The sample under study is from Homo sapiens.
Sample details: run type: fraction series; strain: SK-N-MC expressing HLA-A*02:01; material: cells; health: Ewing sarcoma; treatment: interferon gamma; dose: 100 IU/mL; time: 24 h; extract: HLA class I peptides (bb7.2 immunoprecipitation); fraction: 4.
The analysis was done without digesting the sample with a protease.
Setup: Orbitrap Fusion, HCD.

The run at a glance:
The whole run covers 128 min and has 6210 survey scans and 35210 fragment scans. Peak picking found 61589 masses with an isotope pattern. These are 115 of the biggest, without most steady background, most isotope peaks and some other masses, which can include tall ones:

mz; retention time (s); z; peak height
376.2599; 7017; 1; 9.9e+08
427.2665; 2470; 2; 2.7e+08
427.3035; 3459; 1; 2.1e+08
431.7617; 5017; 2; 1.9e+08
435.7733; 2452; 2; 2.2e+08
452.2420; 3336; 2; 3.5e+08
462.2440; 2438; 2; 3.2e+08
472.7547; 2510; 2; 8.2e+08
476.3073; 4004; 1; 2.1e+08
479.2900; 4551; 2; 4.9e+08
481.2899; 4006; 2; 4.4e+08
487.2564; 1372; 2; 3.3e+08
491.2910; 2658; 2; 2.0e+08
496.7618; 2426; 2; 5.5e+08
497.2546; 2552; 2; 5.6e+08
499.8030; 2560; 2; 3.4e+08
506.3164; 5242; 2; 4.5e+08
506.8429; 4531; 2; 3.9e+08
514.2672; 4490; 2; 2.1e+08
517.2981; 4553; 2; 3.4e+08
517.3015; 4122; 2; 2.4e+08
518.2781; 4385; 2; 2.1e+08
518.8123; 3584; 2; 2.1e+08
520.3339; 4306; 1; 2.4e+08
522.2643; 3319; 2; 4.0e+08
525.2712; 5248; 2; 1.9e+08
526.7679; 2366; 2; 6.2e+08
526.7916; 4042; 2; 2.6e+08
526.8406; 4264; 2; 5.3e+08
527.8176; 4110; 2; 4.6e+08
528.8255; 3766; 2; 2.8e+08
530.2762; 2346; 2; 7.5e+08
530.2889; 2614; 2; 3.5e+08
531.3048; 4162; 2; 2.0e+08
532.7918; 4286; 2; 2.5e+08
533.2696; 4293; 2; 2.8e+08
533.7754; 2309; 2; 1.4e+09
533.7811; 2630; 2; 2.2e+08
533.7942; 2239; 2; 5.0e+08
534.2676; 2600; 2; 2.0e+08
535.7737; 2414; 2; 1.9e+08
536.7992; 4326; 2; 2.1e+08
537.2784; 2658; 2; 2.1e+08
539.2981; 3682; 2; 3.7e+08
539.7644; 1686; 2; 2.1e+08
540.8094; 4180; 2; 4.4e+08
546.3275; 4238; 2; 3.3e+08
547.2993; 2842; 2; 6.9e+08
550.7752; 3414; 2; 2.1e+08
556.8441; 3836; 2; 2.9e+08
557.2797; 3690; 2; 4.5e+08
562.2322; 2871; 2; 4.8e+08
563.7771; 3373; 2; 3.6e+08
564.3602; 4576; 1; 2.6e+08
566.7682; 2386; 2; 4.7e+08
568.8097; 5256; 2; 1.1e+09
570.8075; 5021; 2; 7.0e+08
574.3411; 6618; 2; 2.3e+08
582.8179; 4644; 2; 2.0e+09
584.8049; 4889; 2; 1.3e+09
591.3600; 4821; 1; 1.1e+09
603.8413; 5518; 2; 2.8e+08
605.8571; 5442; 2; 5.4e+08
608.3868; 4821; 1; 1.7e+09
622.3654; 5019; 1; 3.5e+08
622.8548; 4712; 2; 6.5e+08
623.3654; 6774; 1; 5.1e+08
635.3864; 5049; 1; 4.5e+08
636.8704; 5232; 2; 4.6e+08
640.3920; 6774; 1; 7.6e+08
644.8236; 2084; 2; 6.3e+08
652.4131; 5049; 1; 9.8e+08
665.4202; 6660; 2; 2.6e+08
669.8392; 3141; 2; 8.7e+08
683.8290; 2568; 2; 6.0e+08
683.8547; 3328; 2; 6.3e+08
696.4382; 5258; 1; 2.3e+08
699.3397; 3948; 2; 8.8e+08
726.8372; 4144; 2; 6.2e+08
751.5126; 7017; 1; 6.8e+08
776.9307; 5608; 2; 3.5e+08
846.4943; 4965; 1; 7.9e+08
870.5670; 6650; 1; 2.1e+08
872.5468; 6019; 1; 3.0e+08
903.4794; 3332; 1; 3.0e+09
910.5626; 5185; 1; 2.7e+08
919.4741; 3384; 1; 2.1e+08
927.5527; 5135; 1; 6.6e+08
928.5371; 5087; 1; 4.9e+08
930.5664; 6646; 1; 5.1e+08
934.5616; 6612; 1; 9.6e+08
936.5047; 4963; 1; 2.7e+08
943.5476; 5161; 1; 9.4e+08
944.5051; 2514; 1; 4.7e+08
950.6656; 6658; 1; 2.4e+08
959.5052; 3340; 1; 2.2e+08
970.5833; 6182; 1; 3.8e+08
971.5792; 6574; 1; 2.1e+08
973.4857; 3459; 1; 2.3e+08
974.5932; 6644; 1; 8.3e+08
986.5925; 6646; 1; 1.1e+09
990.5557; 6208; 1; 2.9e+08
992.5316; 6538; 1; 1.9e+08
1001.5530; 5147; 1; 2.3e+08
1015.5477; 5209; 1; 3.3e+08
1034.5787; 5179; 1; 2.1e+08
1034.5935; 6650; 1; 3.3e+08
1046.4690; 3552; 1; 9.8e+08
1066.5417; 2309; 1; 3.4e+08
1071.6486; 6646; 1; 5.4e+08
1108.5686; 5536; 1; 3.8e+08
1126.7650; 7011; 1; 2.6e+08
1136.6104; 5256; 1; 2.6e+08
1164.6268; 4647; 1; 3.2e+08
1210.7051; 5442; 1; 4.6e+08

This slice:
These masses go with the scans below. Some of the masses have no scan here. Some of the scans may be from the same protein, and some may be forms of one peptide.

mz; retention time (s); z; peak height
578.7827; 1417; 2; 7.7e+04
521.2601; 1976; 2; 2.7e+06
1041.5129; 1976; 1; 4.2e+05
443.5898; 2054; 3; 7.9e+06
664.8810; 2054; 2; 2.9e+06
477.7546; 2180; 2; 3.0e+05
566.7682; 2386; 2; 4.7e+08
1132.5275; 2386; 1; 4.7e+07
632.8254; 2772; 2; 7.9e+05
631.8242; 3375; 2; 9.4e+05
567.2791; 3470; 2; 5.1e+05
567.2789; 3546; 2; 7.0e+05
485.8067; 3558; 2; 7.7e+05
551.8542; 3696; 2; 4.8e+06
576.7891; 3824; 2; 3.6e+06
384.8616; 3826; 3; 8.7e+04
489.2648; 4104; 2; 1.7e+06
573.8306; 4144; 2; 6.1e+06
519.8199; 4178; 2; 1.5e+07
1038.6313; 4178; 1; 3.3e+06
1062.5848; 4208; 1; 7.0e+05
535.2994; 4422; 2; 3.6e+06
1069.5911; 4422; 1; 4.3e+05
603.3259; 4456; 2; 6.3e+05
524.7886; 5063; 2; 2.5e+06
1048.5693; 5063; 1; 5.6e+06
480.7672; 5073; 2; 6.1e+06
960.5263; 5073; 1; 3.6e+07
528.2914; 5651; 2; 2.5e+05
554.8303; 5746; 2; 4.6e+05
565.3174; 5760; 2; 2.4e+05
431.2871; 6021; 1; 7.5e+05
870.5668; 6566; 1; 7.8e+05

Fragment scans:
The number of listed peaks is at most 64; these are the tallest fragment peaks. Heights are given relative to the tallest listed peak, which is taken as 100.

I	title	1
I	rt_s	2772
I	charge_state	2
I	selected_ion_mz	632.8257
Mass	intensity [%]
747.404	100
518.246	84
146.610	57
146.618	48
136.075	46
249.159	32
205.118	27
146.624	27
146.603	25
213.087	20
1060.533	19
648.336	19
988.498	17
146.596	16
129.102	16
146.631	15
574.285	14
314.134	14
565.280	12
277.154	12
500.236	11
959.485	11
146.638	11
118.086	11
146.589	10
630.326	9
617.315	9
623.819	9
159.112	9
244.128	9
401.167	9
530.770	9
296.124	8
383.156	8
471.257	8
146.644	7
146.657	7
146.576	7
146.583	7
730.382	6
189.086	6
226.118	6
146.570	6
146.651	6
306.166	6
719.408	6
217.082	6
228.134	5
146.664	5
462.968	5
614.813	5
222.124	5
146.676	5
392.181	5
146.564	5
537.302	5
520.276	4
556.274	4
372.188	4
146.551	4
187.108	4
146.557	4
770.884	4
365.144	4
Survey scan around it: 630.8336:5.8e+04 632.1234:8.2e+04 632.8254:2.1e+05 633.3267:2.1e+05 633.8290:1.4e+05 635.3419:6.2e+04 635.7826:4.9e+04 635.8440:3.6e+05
Fragment assignments:
  118.086 y1+ +V
  205.118 y2+ +S
  306.166 y3+ +T
  518.246 y5+ +PD
  617.315 y6+ +V
  988.498 y9+ +DKQ
  277.154 b2+ +YL
  392.181 b3+ +D
  520.276 b4+ +K
  648.336 b5+ +Q
  747.404 b6+ +V
  959.485 b8+ +PD
  1060.533 b9+ +T
  530.770 b9++
  574.285 b10++ +S
  187.108 y2-H2O+
  500.236 y5-H2O+
  630.326 b5-H2O+
  730.382 b6-NH3+
  565.280 b10-H2O++
  249.159 a2+
  719.408 a6+
  623.819 parent-H2O++
  189.086 internal TS
  213.087 internal PD
  217.082 internal DT
  228.134 internal QV
  244.128 internal DK
  296.124 internal PDT-H2O
  314.134 internal PDT
  372.188 internal DKQ
  401.167 internal PDTS
  471.257 internal DKQV
  136.075 imm Y
Possible peptides:
1. YLDKQVPDTSV (99%)

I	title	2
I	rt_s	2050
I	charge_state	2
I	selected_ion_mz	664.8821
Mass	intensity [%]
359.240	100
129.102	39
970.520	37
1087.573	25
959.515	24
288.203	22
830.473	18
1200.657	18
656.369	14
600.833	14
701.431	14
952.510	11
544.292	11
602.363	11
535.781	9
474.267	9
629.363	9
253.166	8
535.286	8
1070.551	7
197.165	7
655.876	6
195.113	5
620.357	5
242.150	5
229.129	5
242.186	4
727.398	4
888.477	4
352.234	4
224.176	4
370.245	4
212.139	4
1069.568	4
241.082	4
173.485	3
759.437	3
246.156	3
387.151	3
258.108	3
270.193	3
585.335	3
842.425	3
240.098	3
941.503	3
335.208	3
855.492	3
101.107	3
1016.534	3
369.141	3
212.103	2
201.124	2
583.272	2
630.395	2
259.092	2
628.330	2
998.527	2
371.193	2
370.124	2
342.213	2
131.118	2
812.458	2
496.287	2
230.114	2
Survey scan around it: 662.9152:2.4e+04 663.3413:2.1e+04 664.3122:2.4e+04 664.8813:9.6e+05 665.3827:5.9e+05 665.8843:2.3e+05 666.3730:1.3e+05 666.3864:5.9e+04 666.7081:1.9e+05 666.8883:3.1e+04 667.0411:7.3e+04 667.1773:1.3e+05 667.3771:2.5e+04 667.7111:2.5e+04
Fragment assignments:
  246.156 y2+ +RA
  359.240 y3+ +L
  474.267 y4+ +D
  602.363 y5+ +K
  701.431 y6+ +V
  830.473 y7+ +E
  959.515 y8+ +E
  1087.573 y9+ +Q
  544.292 y9++
  1200.657 y10+ +L
  600.833 y10++
  242.186 b2+ +KL
  370.245 b3+ +Q
  628.330 b5+ +EE
  727.398 b6+ +V
  855.492 b7+ +K
  970.520 b8+ +D
  620.357 b10++ +LR
  229.129 y2-NH3+
  342.213 y3-NH3+
  585.335 y5-NH3+
  812.458 y7-H2O+
  941.503 y8-H2O+
  1069.568 y9-H2O+
  1070.551 y9-NH3+
  535.286 y9-H2O++
  535.781 y9-NH3++
  224.176 b2-H2O+
  352.234 b3-H2O+
  952.510 b8-H2O+
  101.107 a1+
  655.876 parent-H2O++
  656.369 parent-NH3++
  230.114 internal QE-CO
  240.098 internal QE-H2O
  241.082 internal EE-H2O
  242.150 internal LQ
  258.108 internal QE
  259.092 internal EE
  270.193 internal LR
  369.141 internal QEE-H2O
  371.193 internal LQE
  387.151 internal QEE
Possible peptides:
1. KLQEEVKDLRA (99%)

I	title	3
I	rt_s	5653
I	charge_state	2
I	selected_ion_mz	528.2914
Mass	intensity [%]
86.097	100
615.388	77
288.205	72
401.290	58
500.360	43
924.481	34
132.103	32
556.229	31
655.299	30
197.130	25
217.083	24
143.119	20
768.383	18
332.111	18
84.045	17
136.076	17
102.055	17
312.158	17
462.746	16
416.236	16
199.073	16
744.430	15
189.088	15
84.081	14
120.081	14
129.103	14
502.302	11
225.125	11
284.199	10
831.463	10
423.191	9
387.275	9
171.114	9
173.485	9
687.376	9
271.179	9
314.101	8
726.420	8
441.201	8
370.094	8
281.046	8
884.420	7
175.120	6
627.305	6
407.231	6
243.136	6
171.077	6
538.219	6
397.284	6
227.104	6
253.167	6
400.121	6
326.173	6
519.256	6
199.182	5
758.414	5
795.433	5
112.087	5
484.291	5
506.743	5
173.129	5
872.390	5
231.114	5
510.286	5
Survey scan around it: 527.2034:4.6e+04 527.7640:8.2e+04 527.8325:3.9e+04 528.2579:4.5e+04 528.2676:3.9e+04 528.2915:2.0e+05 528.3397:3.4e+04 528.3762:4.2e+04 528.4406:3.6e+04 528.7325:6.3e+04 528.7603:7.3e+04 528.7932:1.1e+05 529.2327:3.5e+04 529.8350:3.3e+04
Fragment assignments:
  132.103 y1+ +L
  288.205 y2+ +R
  401.290 y3+ +I
  500.360 y4+ +V
  615.388 y5+ +D
  744.430 y6+ +E
  831.463 y7+ +S
  416.236 y7++
  225.125 b2+ +[-17.0265]-QL
  312.158 b3+ +S
  441.201 b4+ +E
  556.229 b5+ +D
  655.299 b6+ +V
  768.383 b7+ +I
  924.481 b8+ +R
  462.746 b8++
  271.179 y2-NH3+
  726.420 y6-H2O+
  407.231 y7-H2O++
  423.191 b4-H2O+
  538.219 b5-H2O+
  84.045 a1+
  197.130 a2+
  627.305 a6+
  189.088 internal SE-CO
  199.073 internal SE-H2O
  217.083 internal SE
  314.101 internal SED-H2O
  332.111 internal SED
  484.291 internal DVIR
  86.097 imm L/I
  102.055 imm E
  112.087 imm R-NH3
Possible peptides:
1. [-17.0265]-QLSEDVIRL (75%)
2. [-17.0265]-QISEDVIRL (20%)
I/L variants: identical fragment masses.

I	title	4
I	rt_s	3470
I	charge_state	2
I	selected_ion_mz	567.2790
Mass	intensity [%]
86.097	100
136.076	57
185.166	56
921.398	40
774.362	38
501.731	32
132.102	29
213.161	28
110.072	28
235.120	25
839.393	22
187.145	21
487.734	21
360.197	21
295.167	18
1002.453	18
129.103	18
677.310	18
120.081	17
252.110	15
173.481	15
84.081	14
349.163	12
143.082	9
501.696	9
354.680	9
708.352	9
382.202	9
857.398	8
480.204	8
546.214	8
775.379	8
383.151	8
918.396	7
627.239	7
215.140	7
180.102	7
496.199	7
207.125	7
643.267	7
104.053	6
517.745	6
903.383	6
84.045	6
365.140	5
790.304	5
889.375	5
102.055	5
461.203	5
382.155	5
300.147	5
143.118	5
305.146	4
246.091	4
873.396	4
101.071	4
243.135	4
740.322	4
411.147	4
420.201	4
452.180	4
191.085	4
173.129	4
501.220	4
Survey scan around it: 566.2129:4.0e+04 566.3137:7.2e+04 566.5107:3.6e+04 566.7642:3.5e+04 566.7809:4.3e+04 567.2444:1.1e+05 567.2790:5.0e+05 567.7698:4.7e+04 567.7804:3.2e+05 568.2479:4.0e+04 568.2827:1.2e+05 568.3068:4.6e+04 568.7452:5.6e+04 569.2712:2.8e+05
Fragment assignments:
  132.102 y1+ +L
  295.167 y2+ +Y
  677.310 y5+ +HNM
  774.362 y6+ +P
  921.398 y7+ +M[+15.9949]
  461.203 y7++
  517.745 y8++ +I
  213.161 b2+ +VI
  360.197 b3+ +M[+15.9949]
  708.352 b6+ +PHN
  354.680 b6++
  839.393 b7+ +M
  420.201 b7++
  1002.453 b8+ +Y
  501.731 b8++
  857.398 y7-CH4SO+
  185.166 a2+
  207.125 internal PH-CO
  235.120 internal PH
  246.091 internal NM
  252.110 internal HN
  349.163 internal PHN
  382.155 internal M[+15.9949]PH
  383.151 internal HNM
  480.204 internal PHNM
  496.199 internal M[+15.9949]PHN
  546.214 internal HNMY
  643.267 internal PHNMY
  86.097 imm L/I
  104.053 imm M
  110.072 imm H
  136.076 imm Y
Possible peptides:
1. VIM[+15.9949]PHNMYL (99%)

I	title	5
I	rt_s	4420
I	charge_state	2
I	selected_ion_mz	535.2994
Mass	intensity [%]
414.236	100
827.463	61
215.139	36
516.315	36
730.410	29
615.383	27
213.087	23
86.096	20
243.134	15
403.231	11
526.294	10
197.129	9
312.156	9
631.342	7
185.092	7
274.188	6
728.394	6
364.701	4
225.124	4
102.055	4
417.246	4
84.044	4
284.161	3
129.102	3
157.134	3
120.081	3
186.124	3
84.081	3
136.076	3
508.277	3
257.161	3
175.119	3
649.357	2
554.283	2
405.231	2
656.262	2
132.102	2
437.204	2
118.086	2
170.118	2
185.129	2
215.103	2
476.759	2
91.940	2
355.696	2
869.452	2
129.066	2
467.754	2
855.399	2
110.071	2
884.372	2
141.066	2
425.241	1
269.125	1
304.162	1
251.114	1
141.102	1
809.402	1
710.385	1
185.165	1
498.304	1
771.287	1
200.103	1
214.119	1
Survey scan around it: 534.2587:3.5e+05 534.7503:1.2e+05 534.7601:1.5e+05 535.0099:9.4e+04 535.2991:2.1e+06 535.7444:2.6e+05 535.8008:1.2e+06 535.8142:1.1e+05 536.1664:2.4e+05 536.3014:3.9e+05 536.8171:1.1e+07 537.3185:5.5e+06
Fragment assignments:
  118.086 y1+ +V
  274.188 y2+ +R
  403.231 y3+ +E
  516.315 y4+ +L
  615.383 y5+ +V
  730.410 y6+ +D
  827.463 y7+ +P
  414.236 y7++
  243.134 b2+ +EL
  554.283 b5+ +PDV
  476.759 b8++ +LER
  257.161 y2-NH3+
  498.304 y4-H2O+
  405.231 y7-H2O++
  225.124 b2-H2O+
  437.204 b4-H2O+
  649.357 b6-H2O+
  467.754 b8-H2O++
  102.055 a1+
  215.139 a2+
  526.294 parent-H2O++
  185.092 internal PD-CO
  213.087 internal PD
  215.103 internal DV
  312.156 internal PDV
  425.241 internal LPDV
  710.385 internal PDVLER
  84.044 imm E-H2O
  86.096 imm L/I
Possible peptides:
1. ELPDVLERV (99%)

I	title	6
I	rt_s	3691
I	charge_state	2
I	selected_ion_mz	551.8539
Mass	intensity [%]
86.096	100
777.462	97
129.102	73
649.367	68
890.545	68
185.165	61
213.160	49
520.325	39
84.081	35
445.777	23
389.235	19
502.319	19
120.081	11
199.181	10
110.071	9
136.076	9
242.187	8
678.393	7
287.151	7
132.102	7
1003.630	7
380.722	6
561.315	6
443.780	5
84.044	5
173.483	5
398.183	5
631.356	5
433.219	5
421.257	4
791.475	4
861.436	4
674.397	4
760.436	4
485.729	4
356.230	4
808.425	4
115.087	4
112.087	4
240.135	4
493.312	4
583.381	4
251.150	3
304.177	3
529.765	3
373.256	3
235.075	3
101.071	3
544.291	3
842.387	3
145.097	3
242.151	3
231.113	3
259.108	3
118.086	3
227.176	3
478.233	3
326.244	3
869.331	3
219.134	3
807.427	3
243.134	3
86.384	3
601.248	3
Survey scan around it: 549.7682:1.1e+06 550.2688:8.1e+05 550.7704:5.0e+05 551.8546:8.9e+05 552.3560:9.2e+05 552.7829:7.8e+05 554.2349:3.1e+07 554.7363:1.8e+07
Fragment assignments:
  118.086 y1+ +V
  373.256 y3+ +RV
  520.325 y4+ +F
  649.367 y5+ +E
  777.462 y6+ +K
  389.235 y6++
  890.545 y7+ +I
  445.777 y7++
  1003.630 y8+ +L
  502.319 y8++
  213.160 b2+ +VL
  326.244 b3+ +I
  583.381 b5+ +KE
  443.780 b7++ +FR
  493.312 b8++ +V
  356.230 y3-NH3+
  631.356 y5-H2O+
  760.436 y6-NH3+
  380.722 y6-NH3++
  185.165 a2+
  199.181 internal LI-CO
  227.176 internal LI
  242.187 internal IK
  304.177 internal FR
  433.219 internal EFR
  561.315 internal KEFR
  84.044 imm E-H2O
  84.081 imm K-NH3
  86.096 imm L/I
  112.087 imm R-NH3
  120.081 imm F
Possible peptides:
1. VLIKEFRVV (99%)

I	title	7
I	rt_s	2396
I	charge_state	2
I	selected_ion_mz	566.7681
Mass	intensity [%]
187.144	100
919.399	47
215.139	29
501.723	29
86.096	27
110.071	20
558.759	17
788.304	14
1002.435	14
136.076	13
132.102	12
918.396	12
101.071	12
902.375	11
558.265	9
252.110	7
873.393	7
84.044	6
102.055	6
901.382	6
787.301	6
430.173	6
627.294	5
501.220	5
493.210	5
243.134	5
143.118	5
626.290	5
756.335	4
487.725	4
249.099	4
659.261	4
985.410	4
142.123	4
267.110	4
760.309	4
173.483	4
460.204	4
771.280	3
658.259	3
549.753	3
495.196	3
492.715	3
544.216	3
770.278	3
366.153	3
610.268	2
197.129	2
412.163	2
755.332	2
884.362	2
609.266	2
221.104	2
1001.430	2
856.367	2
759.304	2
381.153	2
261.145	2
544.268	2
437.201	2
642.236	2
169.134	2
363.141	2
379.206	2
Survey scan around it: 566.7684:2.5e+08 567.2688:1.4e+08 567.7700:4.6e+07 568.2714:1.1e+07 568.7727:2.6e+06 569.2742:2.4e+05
Fragment assignments:
  132.102 y1+ +L
  261.145 y2+ +E
  626.290 y5+ +HNN
  755.332 y6+ +E
  918.396 y7+ +Y
  215.139 b2+ +TL
  1001.430 b8+
  501.220 b8++
  243.134 y2-H2O+
  609.266 y5-NH3+
  197.129 b2-H2O+
  187.144 a2+
  249.099 internal EH-H2O
  252.110 internal HN
  267.110 internal EH
  363.141 internal EHN-H2O
  366.153 internal HNN
  381.153 internal EHN
  412.163 internal YEH-H2O
  430.173 internal YEH
  495.196 internal EHNN
  544.216 internal YEHN
  84.044 imm E-H2O
  86.096 imm L/I
  102.055 imm E
  110.071 imm H
  136.076 imm Y
Possible peptides:
1. TLYEHNNEL (99%)

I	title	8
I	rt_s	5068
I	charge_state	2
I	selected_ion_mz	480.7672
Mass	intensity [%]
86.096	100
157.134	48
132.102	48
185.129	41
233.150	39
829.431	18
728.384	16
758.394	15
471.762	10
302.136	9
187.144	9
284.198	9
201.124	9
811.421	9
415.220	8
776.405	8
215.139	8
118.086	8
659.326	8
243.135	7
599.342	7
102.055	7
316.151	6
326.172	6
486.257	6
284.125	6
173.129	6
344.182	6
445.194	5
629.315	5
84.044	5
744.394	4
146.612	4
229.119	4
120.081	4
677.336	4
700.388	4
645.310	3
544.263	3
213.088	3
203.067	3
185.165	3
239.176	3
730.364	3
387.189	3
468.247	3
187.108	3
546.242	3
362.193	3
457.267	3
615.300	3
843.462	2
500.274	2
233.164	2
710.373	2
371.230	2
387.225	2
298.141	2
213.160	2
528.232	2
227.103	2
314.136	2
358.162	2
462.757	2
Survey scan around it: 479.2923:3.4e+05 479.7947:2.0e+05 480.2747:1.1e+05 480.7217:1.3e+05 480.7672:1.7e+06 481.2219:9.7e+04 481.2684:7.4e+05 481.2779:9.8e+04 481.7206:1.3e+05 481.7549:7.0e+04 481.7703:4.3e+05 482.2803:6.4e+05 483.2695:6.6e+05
Fragment assignments:
  132.102 y1+ +I
  233.150 y2+ +T
  362.193 y3+ +E
  677.336 y6+ +SDL
  776.405 y7+ +V
  185.129 b2+ +AL
  284.198 b3+ +V
  371.230 b4+ +S
  486.257 b5+ +D
  599.342 b6+ +L
  728.384 b7+ +E
  829.431 b8+ +T
  215.139 y2-H2O+
  344.182 y3-H2O+
  457.267 y4-H2O+
  659.326 y6-H2O+
  758.394 y7-H2O+
  468.247 b5-H2O+
  710.373 b7-H2O+
  811.421 b8-H2O+
  157.134 a2+
  700.388 a7+
  471.762 parent-H2O++
  185.165 internal LV-CO
  187.108 internal VS
  201.124 internal DL-CO
  203.067 internal SD
  213.160 internal LV
  229.119 internal DL
  243.135 internal LE
  284.125 internal VSD-H2O
  298.141 internal SDL-H2O
  302.136 internal VSD
  316.151 internal SDL
  358.162 internal DLE
  415.220 internal LVSD
  445.194 internal SDLE
  84.044 imm E-H2O
  86.096 imm L/I
  102.055 imm E
Possible peptides:
1. ALVSDLETI (99%)

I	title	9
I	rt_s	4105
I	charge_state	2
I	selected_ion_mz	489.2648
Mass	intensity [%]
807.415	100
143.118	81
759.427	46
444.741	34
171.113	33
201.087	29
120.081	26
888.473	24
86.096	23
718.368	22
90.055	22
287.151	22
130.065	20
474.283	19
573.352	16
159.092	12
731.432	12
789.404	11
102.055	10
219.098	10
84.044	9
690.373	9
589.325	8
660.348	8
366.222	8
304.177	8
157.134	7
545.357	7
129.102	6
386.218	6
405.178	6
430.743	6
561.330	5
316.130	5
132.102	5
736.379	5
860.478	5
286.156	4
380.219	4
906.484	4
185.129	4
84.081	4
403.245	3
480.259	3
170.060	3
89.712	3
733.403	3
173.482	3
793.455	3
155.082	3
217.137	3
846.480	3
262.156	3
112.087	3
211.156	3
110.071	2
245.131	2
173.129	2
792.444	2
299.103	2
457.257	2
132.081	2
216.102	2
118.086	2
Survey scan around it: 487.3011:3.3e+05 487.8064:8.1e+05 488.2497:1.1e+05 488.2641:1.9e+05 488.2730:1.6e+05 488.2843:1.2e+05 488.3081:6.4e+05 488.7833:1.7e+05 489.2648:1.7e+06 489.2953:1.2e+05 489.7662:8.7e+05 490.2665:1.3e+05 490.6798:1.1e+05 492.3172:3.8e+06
Fragment assignments:
  90.055 y1+ +A
  219.098 y2+ +E
  405.178 y3+ +W
  660.348 y5+ +RV
  807.415 y6+ +F
  906.484 y7+ +V
  171.113 b2+ +AV
  474.283 b4+ +FR
  573.352 b5+ +V
  759.427 b6+ +W
  380.219 b6++
  888.473 b7+ +E
  444.741 b7++
  201.087 y2-H2O+
  789.404 y6-H2O+
  457.257 b4-NH3+
  143.118 a2+
  545.357 a5+
  731.432 a6+
  860.478 a7+
  480.259 parent-H2O++
  286.156 internal VW
  304.177 internal FR
  316.130 internal WE
  403.245 internal VFR
  589.325 internal FRVW
  84.044 imm E-H2O
  102.055 imm E
  112.087 imm R-NH3
  120.081 imm F
  159.092 imm W
Possible peptides:
1. AVFRVWEA (99%)

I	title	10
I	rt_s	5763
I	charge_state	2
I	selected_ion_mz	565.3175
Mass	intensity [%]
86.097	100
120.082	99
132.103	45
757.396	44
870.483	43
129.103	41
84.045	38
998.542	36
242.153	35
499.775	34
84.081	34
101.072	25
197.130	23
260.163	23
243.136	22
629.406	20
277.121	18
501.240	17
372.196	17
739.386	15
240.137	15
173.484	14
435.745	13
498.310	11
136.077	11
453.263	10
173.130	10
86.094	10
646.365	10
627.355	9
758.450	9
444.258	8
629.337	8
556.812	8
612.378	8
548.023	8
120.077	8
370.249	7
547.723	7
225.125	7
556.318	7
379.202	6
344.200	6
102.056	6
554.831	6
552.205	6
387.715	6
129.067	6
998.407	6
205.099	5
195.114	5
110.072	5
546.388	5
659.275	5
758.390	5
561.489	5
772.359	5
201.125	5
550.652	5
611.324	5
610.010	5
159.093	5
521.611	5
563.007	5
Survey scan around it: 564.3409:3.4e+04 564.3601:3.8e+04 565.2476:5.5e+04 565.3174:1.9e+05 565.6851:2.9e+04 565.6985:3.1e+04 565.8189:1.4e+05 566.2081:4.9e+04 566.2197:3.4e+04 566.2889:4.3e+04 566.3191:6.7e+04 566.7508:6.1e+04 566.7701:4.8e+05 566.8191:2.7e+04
Fragment assignments:
  132.103 y1+ +L
  260.163 y2+ +Q
  629.406 y5+ +KQL
  758.450 y6+ +E
  453.263 y7++ +F
  225.125 b2+ +[-17.0265]-QL
  372.196 b3+ +F
  501.240 b4+ +E
  629.337 b5+ +K
  757.396 b6+ +Q
  379.202 b6++
  870.483 b7+ +L
  435.745 b7++
  998.542 b8+ +Q
  499.775 b8++
  242.153 y2-H2O+
  243.136 y2-NH3+
  612.378 y5-NH3+
  444.258 y7-H2O++
  611.324 b5-H2O+
  739.386 b6-H2O+
  84.045 a1+
  197.130 a2+
  344.200 a3+
  556.318 parent-H2O++
  556.812 parent-NH3++
  277.121 internal FE
  370.249 internal KQL
  498.310 internal KQLQ
  84.081 imm K-NH3
  86.097 imm L/I
  101.072 imm Q
  102.056 imm E
  120.082 imm F
Possible peptides:
1. [-17.0265]-QLFEKQLQL (99%)

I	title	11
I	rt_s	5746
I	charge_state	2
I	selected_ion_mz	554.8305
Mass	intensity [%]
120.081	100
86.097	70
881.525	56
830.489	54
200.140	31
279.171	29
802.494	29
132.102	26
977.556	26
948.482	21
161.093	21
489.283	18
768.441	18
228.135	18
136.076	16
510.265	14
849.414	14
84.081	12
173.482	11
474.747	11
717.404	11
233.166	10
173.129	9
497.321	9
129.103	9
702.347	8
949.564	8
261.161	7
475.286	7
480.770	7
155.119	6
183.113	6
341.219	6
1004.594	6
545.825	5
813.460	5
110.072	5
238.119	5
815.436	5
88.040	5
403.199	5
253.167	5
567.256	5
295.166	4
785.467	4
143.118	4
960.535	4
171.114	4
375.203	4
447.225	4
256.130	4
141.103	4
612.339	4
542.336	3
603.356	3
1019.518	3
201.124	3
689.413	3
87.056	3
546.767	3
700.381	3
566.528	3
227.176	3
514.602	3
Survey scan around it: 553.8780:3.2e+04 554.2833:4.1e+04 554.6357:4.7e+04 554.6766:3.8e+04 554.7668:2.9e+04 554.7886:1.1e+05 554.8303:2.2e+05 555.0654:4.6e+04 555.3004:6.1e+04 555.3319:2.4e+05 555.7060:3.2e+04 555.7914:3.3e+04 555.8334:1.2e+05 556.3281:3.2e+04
Fragment assignments:
  132.102 y1+ +L
  279.171 y2+ +F
  612.339 y5+ +YGL
  768.441 y6+ +R
  881.525 y7+ +L
  228.135 b2+ +NL
  341.219 b3+ +L
  497.321 b4+ +R
  717.404 b6+ +YG
  830.489 b7+ +L
  977.556 b8+ +F
  489.283 b8++
  261.161 y2-H2O+
  700.381 b6-NH3+
  813.460 b7-NH3+
  960.535 b8-NH3+
  480.770 b8-NH3++
  87.056 a1+
  200.140 a2+
  689.413 a6+
  802.494 a7+
  949.564 a8+
  545.825 parent-H2O++
  143.118 internal GL-CO
  171.114 internal GL
  227.176 internal LL
  86.097 imm L/I
  120.081 imm F
  136.076 imm Y
Possible peptides:
1. NLLRYGLFL (99%)

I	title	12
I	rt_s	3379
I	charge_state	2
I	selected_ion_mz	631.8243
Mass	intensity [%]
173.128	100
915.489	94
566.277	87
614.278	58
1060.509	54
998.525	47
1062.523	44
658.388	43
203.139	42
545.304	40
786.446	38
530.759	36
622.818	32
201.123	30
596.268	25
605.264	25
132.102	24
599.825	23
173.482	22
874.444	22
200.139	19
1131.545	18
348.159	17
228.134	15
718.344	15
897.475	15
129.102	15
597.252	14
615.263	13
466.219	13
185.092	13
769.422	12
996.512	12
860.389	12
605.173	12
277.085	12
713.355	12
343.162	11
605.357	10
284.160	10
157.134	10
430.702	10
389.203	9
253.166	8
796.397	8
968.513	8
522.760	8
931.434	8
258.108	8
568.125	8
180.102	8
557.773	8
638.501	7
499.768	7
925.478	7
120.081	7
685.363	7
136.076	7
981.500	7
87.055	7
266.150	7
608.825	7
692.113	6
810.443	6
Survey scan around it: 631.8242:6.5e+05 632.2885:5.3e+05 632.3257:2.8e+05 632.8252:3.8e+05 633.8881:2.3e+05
Fragment assignments:
  132.102 y1+ +L
  203.139 y2+ +A
  389.203 y4+ +GE
  545.304 y5+ +R
  658.388 y6+ +L
  786.446 y7+ +Q
  915.489 y8+ +E
  1062.523 y9+ +M[+15.9949]
  201.123 b2+ +SL
  348.159 b3+ +M[+15.9949]
  605.264 b5+ +EQ
  718.344 b6+ +L
  874.444 b7+ +R
  1060.509 b9+ +GE
  530.759 b9++
  1131.545 b10+ +A
  566.277 b10++
  769.422 y7-NH3+
  897.475 y8-H2O+
  998.525 y9-CH4SO+
  522.760 y9-H2O++
  284.160 b3-CH4SO+
  810.443 b7-CH4SO+
  996.512 b9-CH4SO+
  173.128 a2+
  599.825 parent-CH4SO++
  622.818 parent-H2O++
  258.108 internal EQ
  277.085 internal M[+15.9949]E
Possible peptides:
1. SLM[+15.9949]EQLRGEAL (99%)

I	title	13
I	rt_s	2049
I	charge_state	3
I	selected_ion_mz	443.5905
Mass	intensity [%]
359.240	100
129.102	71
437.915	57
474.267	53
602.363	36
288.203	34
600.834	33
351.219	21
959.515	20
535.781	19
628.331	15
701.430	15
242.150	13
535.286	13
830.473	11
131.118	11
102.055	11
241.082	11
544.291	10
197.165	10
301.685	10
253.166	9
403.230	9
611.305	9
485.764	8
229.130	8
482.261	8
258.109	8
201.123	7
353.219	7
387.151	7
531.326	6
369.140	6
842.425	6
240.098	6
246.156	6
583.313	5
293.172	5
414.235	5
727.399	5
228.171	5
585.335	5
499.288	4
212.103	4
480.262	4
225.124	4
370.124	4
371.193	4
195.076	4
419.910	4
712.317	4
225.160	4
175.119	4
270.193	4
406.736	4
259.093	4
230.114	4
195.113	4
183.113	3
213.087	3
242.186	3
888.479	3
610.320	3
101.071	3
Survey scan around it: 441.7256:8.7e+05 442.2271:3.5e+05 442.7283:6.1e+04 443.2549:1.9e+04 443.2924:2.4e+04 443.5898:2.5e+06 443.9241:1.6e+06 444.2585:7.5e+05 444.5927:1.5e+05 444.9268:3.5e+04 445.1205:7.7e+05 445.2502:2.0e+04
Same neutral mass as scan 2, in a different charge state and at about the same time. The peaks in common include that scan's y3+, y4+, y5+, y6+, y7+, y8+, y9++ and y10++.
Fragment assignments:
  246.156 y2+ +RA
  359.240 y3+ +L
  474.267 y4+ +D
  602.363 y5+ +K
  301.685 y5++
  701.430 y6+ +V
  351.219 y6++
  830.473 y7+ +E
  959.515 y8+ +E
  480.262 y8++
  544.291 y9++ +Q
  600.834 y10++ +L
  242.186 b2+ +KL
  499.288 b4+ +QE
  628.331 b5+ +E
  727.399 b6+ +V
  485.764 b8++ +KD
  229.130 y2-NH3+
  585.335 y5-NH3+
  293.172 y5-NH3++
  406.736 y7-H2O++
  535.286 y9-H2O++
  535.781 y9-NH3++
  225.160 b2-NH3+
  353.219 b3-NH3+
  482.261 b4-NH3+
  610.320 b5-H2O+
  611.305 b5-NH3+
  437.915 parent-NH3+++
  228.171 internal VK
  230.114 internal QE-CO
  240.098 internal QE-H2O
  241.082 internal EE-H2O
  242.150 internal LQ
  258.109 internal QE
  259.093 internal EE
  270.193 internal LR
  369.140 internal QEE-H2O
  371.193 internal LQE
  387.151 internal QEE
  101.071 imm Q
  102.055 imm E
Possible peptides:
1. KLQEEVKDLRA (99%)

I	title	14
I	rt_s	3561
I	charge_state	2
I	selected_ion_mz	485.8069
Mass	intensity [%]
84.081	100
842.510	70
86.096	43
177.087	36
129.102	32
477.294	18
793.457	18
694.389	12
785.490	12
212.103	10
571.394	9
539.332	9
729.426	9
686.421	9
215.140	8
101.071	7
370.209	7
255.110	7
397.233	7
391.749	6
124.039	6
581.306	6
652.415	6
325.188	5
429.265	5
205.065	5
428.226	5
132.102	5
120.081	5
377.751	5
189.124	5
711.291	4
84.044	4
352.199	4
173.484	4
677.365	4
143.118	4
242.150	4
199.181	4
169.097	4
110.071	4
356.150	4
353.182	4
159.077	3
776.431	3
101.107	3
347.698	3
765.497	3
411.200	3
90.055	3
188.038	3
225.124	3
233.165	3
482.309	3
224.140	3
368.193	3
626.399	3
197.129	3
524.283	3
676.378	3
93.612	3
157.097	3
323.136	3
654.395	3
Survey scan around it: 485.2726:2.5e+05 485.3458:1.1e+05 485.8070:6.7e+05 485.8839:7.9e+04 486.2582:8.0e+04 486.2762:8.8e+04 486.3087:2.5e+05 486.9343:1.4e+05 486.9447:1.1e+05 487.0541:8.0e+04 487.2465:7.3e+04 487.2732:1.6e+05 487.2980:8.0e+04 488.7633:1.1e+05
Fragment assignments:
  132.102 y1+ +L
  189.124 y2+ +G
  571.394 y5+ +RLL
  686.421 y6+ +D
  785.490 y7+ +V
  842.510 y8+ +G
  391.749 b7++
  169.097 b2-NH3+
  101.107 a1+
  477.294 parent-NH3++
  428.226 internal GVDR
  84.081 imm K-NH3
  86.096 imm L/I
Possible peptides:
1. KGVDRLLGL (99%)

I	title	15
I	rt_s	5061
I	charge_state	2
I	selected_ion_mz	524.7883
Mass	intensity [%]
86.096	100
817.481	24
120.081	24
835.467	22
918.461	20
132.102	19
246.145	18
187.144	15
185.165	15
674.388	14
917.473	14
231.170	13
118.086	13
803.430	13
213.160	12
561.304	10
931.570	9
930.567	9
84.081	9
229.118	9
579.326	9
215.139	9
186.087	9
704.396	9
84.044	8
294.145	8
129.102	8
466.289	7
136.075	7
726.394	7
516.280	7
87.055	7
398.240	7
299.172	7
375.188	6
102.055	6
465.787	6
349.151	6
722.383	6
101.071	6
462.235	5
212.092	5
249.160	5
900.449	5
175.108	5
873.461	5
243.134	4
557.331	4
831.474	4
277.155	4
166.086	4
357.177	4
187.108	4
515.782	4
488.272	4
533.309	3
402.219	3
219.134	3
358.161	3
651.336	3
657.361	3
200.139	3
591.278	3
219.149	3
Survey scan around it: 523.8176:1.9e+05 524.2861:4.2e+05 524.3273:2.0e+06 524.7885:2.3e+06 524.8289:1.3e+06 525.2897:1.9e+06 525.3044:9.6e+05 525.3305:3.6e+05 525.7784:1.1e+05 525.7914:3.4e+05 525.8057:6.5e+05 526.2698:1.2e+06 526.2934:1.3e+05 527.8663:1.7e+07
Fragment assignments:
  132.102 y1+ +L
  246.145 y2+ +N
  375.188 y3+ +E
  488.272 y4+ +I
  651.336 y5+ +Y
  213.160 b2+ +VL
  398.240 b4+ +GQ
  561.304 b5+ +Y
  674.388 b6+ +I
  803.430 b7+ +E
  917.473 b8+ +N
  229.118 y2-NH3+
  357.177 y3-H2O+
  358.161 y3-NH3+
  657.361 b6-NH3+
  900.449 b8-NH3+
  185.165 a2+
  533.309 a5+
  515.782 parent-H2O++
  516.280 parent-NH3++
  186.087 internal GQ
  215.139 internal IE-CO
  243.134 internal IE
  249.160 internal YI-CO
  277.155 internal YI
  299.172 internal LGQ
  349.151 internal GQY
  462.235 internal LGQY
  84.044 imm E-H2O
  86.096 imm L/I
  87.055 imm N
  101.071 imm Q
  102.055 imm E
  136.075 imm Y
Possible peptides:
1. VLGQYIENL (99%)

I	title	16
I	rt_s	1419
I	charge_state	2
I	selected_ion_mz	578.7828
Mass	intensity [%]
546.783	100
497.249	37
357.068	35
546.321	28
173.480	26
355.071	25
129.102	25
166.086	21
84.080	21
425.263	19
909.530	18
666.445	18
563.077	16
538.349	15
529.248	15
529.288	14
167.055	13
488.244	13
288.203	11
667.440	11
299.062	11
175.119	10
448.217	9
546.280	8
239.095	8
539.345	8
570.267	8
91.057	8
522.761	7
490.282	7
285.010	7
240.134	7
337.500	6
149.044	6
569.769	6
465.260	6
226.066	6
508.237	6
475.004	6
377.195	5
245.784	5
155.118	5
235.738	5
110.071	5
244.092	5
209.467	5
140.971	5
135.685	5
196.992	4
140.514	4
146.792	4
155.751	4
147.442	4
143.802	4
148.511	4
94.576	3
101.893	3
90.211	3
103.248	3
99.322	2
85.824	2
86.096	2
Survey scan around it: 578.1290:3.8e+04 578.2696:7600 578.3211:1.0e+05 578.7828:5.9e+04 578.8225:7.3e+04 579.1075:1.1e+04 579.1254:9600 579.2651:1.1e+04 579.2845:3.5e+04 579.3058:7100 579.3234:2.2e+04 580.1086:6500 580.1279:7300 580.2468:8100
Fragment assignments: no ion series assigned
Possible peptides: no reliable match

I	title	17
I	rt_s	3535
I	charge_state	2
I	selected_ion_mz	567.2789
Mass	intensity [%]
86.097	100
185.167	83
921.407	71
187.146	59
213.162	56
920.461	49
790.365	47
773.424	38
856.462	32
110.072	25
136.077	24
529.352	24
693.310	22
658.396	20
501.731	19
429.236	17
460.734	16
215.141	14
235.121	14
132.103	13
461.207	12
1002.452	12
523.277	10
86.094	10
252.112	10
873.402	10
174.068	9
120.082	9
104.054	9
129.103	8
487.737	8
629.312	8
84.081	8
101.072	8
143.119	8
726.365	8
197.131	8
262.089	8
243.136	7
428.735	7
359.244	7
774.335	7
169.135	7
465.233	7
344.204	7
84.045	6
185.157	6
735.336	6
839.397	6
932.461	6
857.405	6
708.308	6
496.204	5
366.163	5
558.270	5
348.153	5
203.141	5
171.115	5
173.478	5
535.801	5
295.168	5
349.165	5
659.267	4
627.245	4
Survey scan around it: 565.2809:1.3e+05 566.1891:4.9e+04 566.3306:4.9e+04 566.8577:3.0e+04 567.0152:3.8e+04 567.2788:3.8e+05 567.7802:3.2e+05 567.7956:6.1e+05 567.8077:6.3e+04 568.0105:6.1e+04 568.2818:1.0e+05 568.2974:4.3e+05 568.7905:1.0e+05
The same precursor as scan 4. A modification may sit on another residue here, which would move the fragments between the two sites. Recurring here: scan 4's b2+, b7+, b8++, y1+, y2+, y7+ and y7++.
Fragment assignments:
  132.103 y1+ +L
  295.168 y2+ +Y
  693.310 y5+ +HNM[+15.9949]
  790.365 y6+ +P
  921.407 y7+ +M
  461.207 y7++
  213.162 b2+ +VI
  344.204 b3+ +M
  839.397 b7+
  501.731 b8++ +Y
  629.312 y5-CH4SO+
  726.365 y6-CH4SO+
  857.405 y7-CH4SO+
  185.167 a2+
  235.121 internal PH
  252.112 internal HN
  262.089 internal NM[+15.9949]
  349.165 internal PHN
  366.163 internal MPH
  496.204 internal PHNM[+15.9949]
  659.267 internal PHNM[+15.9949]Y
  86.097 imm L/I
  104.054 imm M
  110.072 imm H
  136.077 imm Y
Possible peptides:
1. VIMPHNM[+15.9949]YL (99%)
Probably co-isolated: TLM[+15.9949]DEGLRLA, charge 2, m/z 567.80; its peaks: y2+ 203.141, b2+ 215.141, y3+ 359.244, y5+ 529.352, y6+ 658.396, y7+ 773.424, y8+ 920.461, b8+ 932.461

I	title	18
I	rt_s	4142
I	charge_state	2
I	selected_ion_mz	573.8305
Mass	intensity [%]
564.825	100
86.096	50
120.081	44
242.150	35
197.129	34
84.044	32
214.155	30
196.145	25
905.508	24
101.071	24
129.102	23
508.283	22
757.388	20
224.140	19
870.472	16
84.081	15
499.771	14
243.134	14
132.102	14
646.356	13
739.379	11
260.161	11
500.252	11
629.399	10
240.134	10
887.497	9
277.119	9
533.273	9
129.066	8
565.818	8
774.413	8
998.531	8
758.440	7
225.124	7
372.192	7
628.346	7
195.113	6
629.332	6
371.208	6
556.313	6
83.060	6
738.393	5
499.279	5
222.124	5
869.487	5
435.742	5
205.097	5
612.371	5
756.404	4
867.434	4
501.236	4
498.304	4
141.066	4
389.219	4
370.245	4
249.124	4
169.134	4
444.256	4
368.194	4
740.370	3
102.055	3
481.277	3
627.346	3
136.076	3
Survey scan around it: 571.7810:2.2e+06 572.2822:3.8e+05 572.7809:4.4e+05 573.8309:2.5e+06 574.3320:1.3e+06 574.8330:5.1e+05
Compared with scan 10, this peptide measures about 17.03 Da heavier. Shared peaks include scan 10's y1+, y2+, y5+ and y6+. Shifted by that mass: that scan's b2+ to 242.150, b3+ to 389.219, b5+ to 646.356, b6+ to 774.413, b7+ to 887.497.
Fragment assignments:
  132.102 y1+ +L
  260.161 y2+ +Q
  629.399 y5+ +KQL
  758.440 y6+ +E
  905.508 y7+ +F
  242.150 b2+ +QL
  389.219 b3+ +F
  646.356 b5+ +EK
  774.413 b6+ +Q
  887.497 b7+ +L
  444.256 b7++
  508.283 b8++ +Q
  243.134 y2-NH3+
  612.371 y5-NH3+
  224.140 b2-H2O+
  225.124 b2-NH3+
  371.208 b3-H2O+
  372.192 b3-NH3+
  500.252 b4-H2O+
  501.236 b4-NH3+
  628.346 b5-H2O+
  629.332 b5-NH3+
  756.404 b6-H2O+
  757.388 b6-NH3+
  869.487 b7-H2O+
  870.472 b7-NH3+
  435.742 b7-NH3++
  998.531 b8-NH3+
  499.279 b8-H2O++
  499.771 b8-NH3++
  101.071 a1+
  214.155 a2+
  564.825 parent-H2O++
  249.124 internal FE-CO
  277.119 internal FE
  370.245 internal KQL
  498.304 internal KQLQ
  533.273 internal FEKQ
  84.044 imm E-H2O
  84.081 imm K-NH3
  86.096 imm L/I
  102.055 imm E
  120.081 imm F
Possible peptides:
1. QLFEKQLQL (99%)

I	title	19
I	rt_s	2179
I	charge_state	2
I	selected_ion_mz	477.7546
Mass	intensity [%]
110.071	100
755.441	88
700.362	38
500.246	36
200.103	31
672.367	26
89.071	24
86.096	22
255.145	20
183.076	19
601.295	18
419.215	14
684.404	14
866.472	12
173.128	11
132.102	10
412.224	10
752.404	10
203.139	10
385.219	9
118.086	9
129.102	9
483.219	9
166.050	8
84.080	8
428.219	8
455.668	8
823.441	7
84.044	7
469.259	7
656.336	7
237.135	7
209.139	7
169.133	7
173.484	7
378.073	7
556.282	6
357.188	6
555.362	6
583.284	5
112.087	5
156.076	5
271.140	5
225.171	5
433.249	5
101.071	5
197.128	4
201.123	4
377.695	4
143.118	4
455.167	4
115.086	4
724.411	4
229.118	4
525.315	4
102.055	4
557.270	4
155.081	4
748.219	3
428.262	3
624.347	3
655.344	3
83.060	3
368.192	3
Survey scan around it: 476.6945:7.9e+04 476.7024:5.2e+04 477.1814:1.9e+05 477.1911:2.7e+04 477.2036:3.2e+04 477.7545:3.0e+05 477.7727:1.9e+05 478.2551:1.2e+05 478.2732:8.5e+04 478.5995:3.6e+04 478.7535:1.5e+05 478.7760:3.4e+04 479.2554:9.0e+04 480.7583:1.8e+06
Fragment assignments:
  118.086 y1+ +V
  255.145 y2+ +H
  385.219 b3+ +RLD
  500.246 b4+ +D
  601.295 b5+ +T
  700.362 b6+ +V
  419.215 b7++ +H
  237.135 y2-H2O+
  368.192 b3-NH3+
  483.219 b4-NH3+
  583.284 b5-H2O+
  672.367 a6+
  86.096 imm L/I
  110.071 imm H
  112.087 imm R-NH3
Possible peptides:
1. RLDDTVHV (99%)

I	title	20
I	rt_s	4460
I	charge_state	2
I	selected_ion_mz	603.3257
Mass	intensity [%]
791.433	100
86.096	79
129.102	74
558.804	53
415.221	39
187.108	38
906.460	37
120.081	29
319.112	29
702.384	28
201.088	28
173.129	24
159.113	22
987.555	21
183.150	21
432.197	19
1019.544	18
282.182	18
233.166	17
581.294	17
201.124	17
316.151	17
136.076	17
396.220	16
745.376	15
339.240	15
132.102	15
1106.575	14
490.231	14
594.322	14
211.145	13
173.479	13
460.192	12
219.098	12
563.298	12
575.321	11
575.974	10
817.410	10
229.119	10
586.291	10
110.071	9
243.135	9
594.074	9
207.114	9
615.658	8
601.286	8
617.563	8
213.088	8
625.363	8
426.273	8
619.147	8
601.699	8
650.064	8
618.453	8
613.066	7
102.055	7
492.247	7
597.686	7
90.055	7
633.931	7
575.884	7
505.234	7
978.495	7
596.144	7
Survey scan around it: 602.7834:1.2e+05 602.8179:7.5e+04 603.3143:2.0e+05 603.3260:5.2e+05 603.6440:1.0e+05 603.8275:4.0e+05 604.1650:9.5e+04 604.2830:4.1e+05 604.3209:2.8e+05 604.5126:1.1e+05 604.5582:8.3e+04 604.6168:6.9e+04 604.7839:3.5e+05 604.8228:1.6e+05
Fragment assignments:
  90.055 y1+ +A
  219.098 y2+ +E
  581.294 y5+ +KSF
  791.433 y7+ +PI
  396.220 y7++
  906.460 y8+ +D
  1019.544 y9+ +L
  1106.575 y10+ +S
  187.108 b2+ +VS
  415.221 b4+ +LD
  625.363 b6+ +PI
  987.555 b9+ +KSF
  558.804 b10++ +E
  201.088 y2-H2O+
  282.182 b3-H2O+
  159.113 a2+
  594.322 parent-H2O++
  173.129 internal SL-CO
  183.150 internal PI-CO
  201.124 internal SL
  211.145 internal PI
  213.088 internal DP
  229.119 internal LD
  316.151 internal SLD
  339.240 internal PIK
  426.273 internal PIKS
  492.247 internal KSFE
  702.384 internal PIKSFE
  86.096 imm L/I
  102.055 imm E
  120.081 imm F
Possible peptides:
1. VSLDPIKSFEA (99%)

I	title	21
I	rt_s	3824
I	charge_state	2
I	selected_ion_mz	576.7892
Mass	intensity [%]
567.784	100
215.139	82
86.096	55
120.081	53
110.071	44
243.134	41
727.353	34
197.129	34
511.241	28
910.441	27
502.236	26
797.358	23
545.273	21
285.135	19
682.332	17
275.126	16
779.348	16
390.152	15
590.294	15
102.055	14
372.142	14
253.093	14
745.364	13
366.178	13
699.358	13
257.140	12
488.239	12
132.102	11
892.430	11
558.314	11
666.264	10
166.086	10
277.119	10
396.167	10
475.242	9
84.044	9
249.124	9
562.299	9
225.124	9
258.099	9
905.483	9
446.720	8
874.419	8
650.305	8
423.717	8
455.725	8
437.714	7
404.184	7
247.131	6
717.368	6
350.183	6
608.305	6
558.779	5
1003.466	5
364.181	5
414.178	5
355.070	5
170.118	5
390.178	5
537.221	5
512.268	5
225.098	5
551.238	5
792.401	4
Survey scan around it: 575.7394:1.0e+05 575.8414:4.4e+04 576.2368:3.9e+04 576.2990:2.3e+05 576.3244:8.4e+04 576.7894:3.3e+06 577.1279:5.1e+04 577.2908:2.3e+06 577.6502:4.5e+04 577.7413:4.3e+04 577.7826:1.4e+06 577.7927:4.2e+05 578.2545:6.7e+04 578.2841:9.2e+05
Fragment assignments:
  132.102 y1+ +L
  545.273 y4+ +HFE
  682.332 y5+ +H
  797.358 y6+ +D
  910.441 y7+ +I
  455.725 y7++
  512.268 y8++ +L
  243.134 b2+ +EL
  608.305 b5+ +IDH
  745.364 b6+ +H
  892.430 b7+ +F
  446.720 b7++
  511.241 b8++ +E
  779.348 y6-H2O+
  390.178 y6-H2O++
  225.124 b2-H2O+
  590.294 b5-H2O+
  727.353 b6-H2O+
  364.181 b6-H2O++
  874.419 b7-H2O+
  437.714 b7-H2O++
  1003.466 b8-H2O+
  502.236 b8-H2O++
  102.055 a1+
  215.139 a2+
  717.368 a6+
  567.784 parent-H2O++
  225.098 internal DH-CO
  247.131 internal HH-CO
  249.124 internal FE-CO
  253.093 internal DH
  257.140 internal HF-CO
  275.126 internal HH
  277.119 internal FE
  285.135 internal HF
  366.178 internal IDH
  390.152 internal DHH
  396.167 internal HFE-H2O
  414.178 internal HFE
  537.221 internal DHHF
  551.238 internal HHFE
  84.044 imm E-H2O
  86.096 imm L/I
  110.071 imm H
  120.081 imm F
Possible peptides:
1. ELIDHHFEL (99%)

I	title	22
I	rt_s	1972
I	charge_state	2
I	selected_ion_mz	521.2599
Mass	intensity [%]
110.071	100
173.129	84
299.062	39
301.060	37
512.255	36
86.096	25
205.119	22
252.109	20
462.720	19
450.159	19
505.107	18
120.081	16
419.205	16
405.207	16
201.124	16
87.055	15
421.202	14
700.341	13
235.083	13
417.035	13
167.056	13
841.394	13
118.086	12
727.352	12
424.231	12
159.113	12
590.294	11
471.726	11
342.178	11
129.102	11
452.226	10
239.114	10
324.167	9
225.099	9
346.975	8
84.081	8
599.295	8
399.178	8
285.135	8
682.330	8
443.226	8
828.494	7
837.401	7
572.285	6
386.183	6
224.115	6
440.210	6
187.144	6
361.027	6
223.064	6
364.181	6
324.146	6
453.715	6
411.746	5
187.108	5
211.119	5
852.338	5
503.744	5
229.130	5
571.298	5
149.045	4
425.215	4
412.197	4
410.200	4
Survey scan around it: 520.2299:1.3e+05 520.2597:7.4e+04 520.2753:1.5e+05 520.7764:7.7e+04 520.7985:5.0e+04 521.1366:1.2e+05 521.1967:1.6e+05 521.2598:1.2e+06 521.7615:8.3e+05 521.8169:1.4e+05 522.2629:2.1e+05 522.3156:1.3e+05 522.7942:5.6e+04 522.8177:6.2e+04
Fragment assignments:
  118.086 y1+ +V
  205.119 y2+ +S
  342.178 y3+ +H
  443.226 y4+ +T
  590.294 y5+ +F
  727.352 y6+ +H
  364.181 y6++
  841.394 y7+ +N
  421.202 y7++
  201.124 b2+ +SL
  452.226 b4+ +NH
  599.295 b5+ +F
  700.341 b6+ +T
  837.401 b7+ +H
  419.205 b7++
  462.720 b8++ +S
  187.108 y2-H2O+
  324.167 y3-H2O+
  425.215 y4-H2O+
  572.285 y5-H2O+
  412.197 y7-H2O++
  682.330 b6-H2O+
  410.200 b7-H2O++
  453.715 b8-H2O++
  173.129 a2+
  424.231 a4+
  571.298 a5+
  512.255 parent-H2O++
  211.119 internal TH-CO
  224.115 internal NH-CO
  225.099 internal HS
  239.114 internal TH
  252.109 internal NH
  285.135 internal HF
  386.183 internal HFT
  399.178 internal NHF
  86.096 imm L/I
  87.055 imm N
  110.071 imm H
  120.081 imm F
Possible peptides:
1. SLNHFTHSV (99%)

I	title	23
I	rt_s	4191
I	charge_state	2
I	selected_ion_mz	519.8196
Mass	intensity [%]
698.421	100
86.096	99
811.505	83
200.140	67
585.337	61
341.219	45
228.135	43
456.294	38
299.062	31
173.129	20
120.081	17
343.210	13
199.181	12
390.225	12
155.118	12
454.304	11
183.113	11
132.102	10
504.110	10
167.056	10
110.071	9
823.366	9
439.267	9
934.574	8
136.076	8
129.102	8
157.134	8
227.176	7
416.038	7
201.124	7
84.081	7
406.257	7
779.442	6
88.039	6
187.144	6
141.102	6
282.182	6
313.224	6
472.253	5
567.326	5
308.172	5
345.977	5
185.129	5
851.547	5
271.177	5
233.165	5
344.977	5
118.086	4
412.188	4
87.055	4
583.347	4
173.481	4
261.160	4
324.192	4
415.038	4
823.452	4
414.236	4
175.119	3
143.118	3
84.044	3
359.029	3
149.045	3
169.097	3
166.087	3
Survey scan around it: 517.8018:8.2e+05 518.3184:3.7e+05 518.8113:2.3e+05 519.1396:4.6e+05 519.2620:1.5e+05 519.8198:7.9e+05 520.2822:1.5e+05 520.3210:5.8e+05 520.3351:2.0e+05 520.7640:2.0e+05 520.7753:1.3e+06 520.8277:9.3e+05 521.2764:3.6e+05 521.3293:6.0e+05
Fragment assignments:
  132.102 y1+ +I
  456.294 y4+ +PAR
  585.337 y5+ +E
  698.421 y6+ +I
  811.505 y7+ +L
  406.257 y7++
  228.135 b2+ +NL
  341.219 b3+ +L
  454.304 b4+ +I
  583.347 b5+ +E
  271.177 y2-NH3+
  439.267 y4-NH3+
  567.326 y5-H2O+
  324.192 b3-NH3+
  87.055 a1+
  200.140 a2+
  313.224 a3+
  141.102 internal PA-CO
  169.097 internal PA
  199.181 internal LL-CO
  227.176 internal LL
  84.044 imm E-H2O
  86.096 imm L/I
Possible peptides:
1. NLLIEPARI (99%)

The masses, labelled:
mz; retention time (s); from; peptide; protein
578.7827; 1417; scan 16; no label; -
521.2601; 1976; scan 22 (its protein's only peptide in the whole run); SLNHFTHSV; TUT7 (rests on one peptide)
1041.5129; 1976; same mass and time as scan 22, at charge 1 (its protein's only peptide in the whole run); SLNHFTHSV; TUT7 (rests on one peptide)
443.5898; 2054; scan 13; KLQEEVKDLRA; PAPOLA (or a close relative)
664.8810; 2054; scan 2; KLQEEVKDLRA; PAPOLA (or a close relative)
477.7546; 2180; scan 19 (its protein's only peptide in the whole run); RLDDTVHV; DDX6 (rests on one peptide)
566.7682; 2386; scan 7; TLYEHNNEL; AAAS
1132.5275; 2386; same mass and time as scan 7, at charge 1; TLYEHNNEL; AAAS
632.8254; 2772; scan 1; YLDKQVPDTSV; EMC4
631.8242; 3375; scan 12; SLM[+15.9949]EQLRGEAL; QARS1
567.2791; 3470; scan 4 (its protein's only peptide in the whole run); VIM[+15.9949]PHNMYL; SLC11A2 (rests on one peptide)
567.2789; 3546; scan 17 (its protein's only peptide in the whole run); VIMPHNM[+15.9949]YL; SLC11A2 (rests on one peptide)
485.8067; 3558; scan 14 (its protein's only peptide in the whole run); KGVDRLLGL; MMTAG2 (rests on one peptide)
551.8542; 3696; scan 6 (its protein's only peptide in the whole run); VLIKEFRVV; PITPNB (rests on one peptide)
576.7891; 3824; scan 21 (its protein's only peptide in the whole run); ELIDHHFEL; BBS9 (rests on one peptide)
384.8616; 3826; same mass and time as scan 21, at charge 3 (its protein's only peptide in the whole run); ELIDHHFEL; BBS9 (rests on one peptide)
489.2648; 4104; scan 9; AVFRVWEA; AAAS
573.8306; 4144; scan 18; QLFEKQLQL; PTPN12
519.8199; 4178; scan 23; NLLIEPARI; SCRIB
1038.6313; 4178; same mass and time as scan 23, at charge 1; NLLIEPARI; SCRIB
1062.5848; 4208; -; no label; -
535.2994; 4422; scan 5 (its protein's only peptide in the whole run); ELPDVLERV; PREP (rests on one peptide)
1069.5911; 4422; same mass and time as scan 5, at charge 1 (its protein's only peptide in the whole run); ELPDVLERV; PREP (rests on one peptide)
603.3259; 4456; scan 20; VSLDPIKSFEA; STRAP
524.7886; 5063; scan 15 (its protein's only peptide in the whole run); VLGQYIENL; SCOC (rests on one peptide)
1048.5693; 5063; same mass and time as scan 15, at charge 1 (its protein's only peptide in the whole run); VLGQYIENL; SCOC (rests on one peptide)
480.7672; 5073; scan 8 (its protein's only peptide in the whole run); ALVSDLETI; TRIM3 (rests on one peptide)
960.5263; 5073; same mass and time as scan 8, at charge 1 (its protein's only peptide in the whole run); ALVSDLETI; TRIM3 (rests on one peptide)
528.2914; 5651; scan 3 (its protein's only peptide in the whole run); [-17.0265]-QLSEDVIRL (I or L uncertain); UNC119B (or a close relative) (rests on one peptide)
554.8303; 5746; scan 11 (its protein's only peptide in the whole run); NLLRYGLFL; MANBAL (rests on one peptide)
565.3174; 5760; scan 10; [-17.0265]-QLFEKQLQL; PTPN12
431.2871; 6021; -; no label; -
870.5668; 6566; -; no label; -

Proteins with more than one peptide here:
- Scans 7 and 9: 2 peptides of Aladin (AAAS, Q9NRG9). These scans cover residues 17-25 and 309-316 of its 546 residues.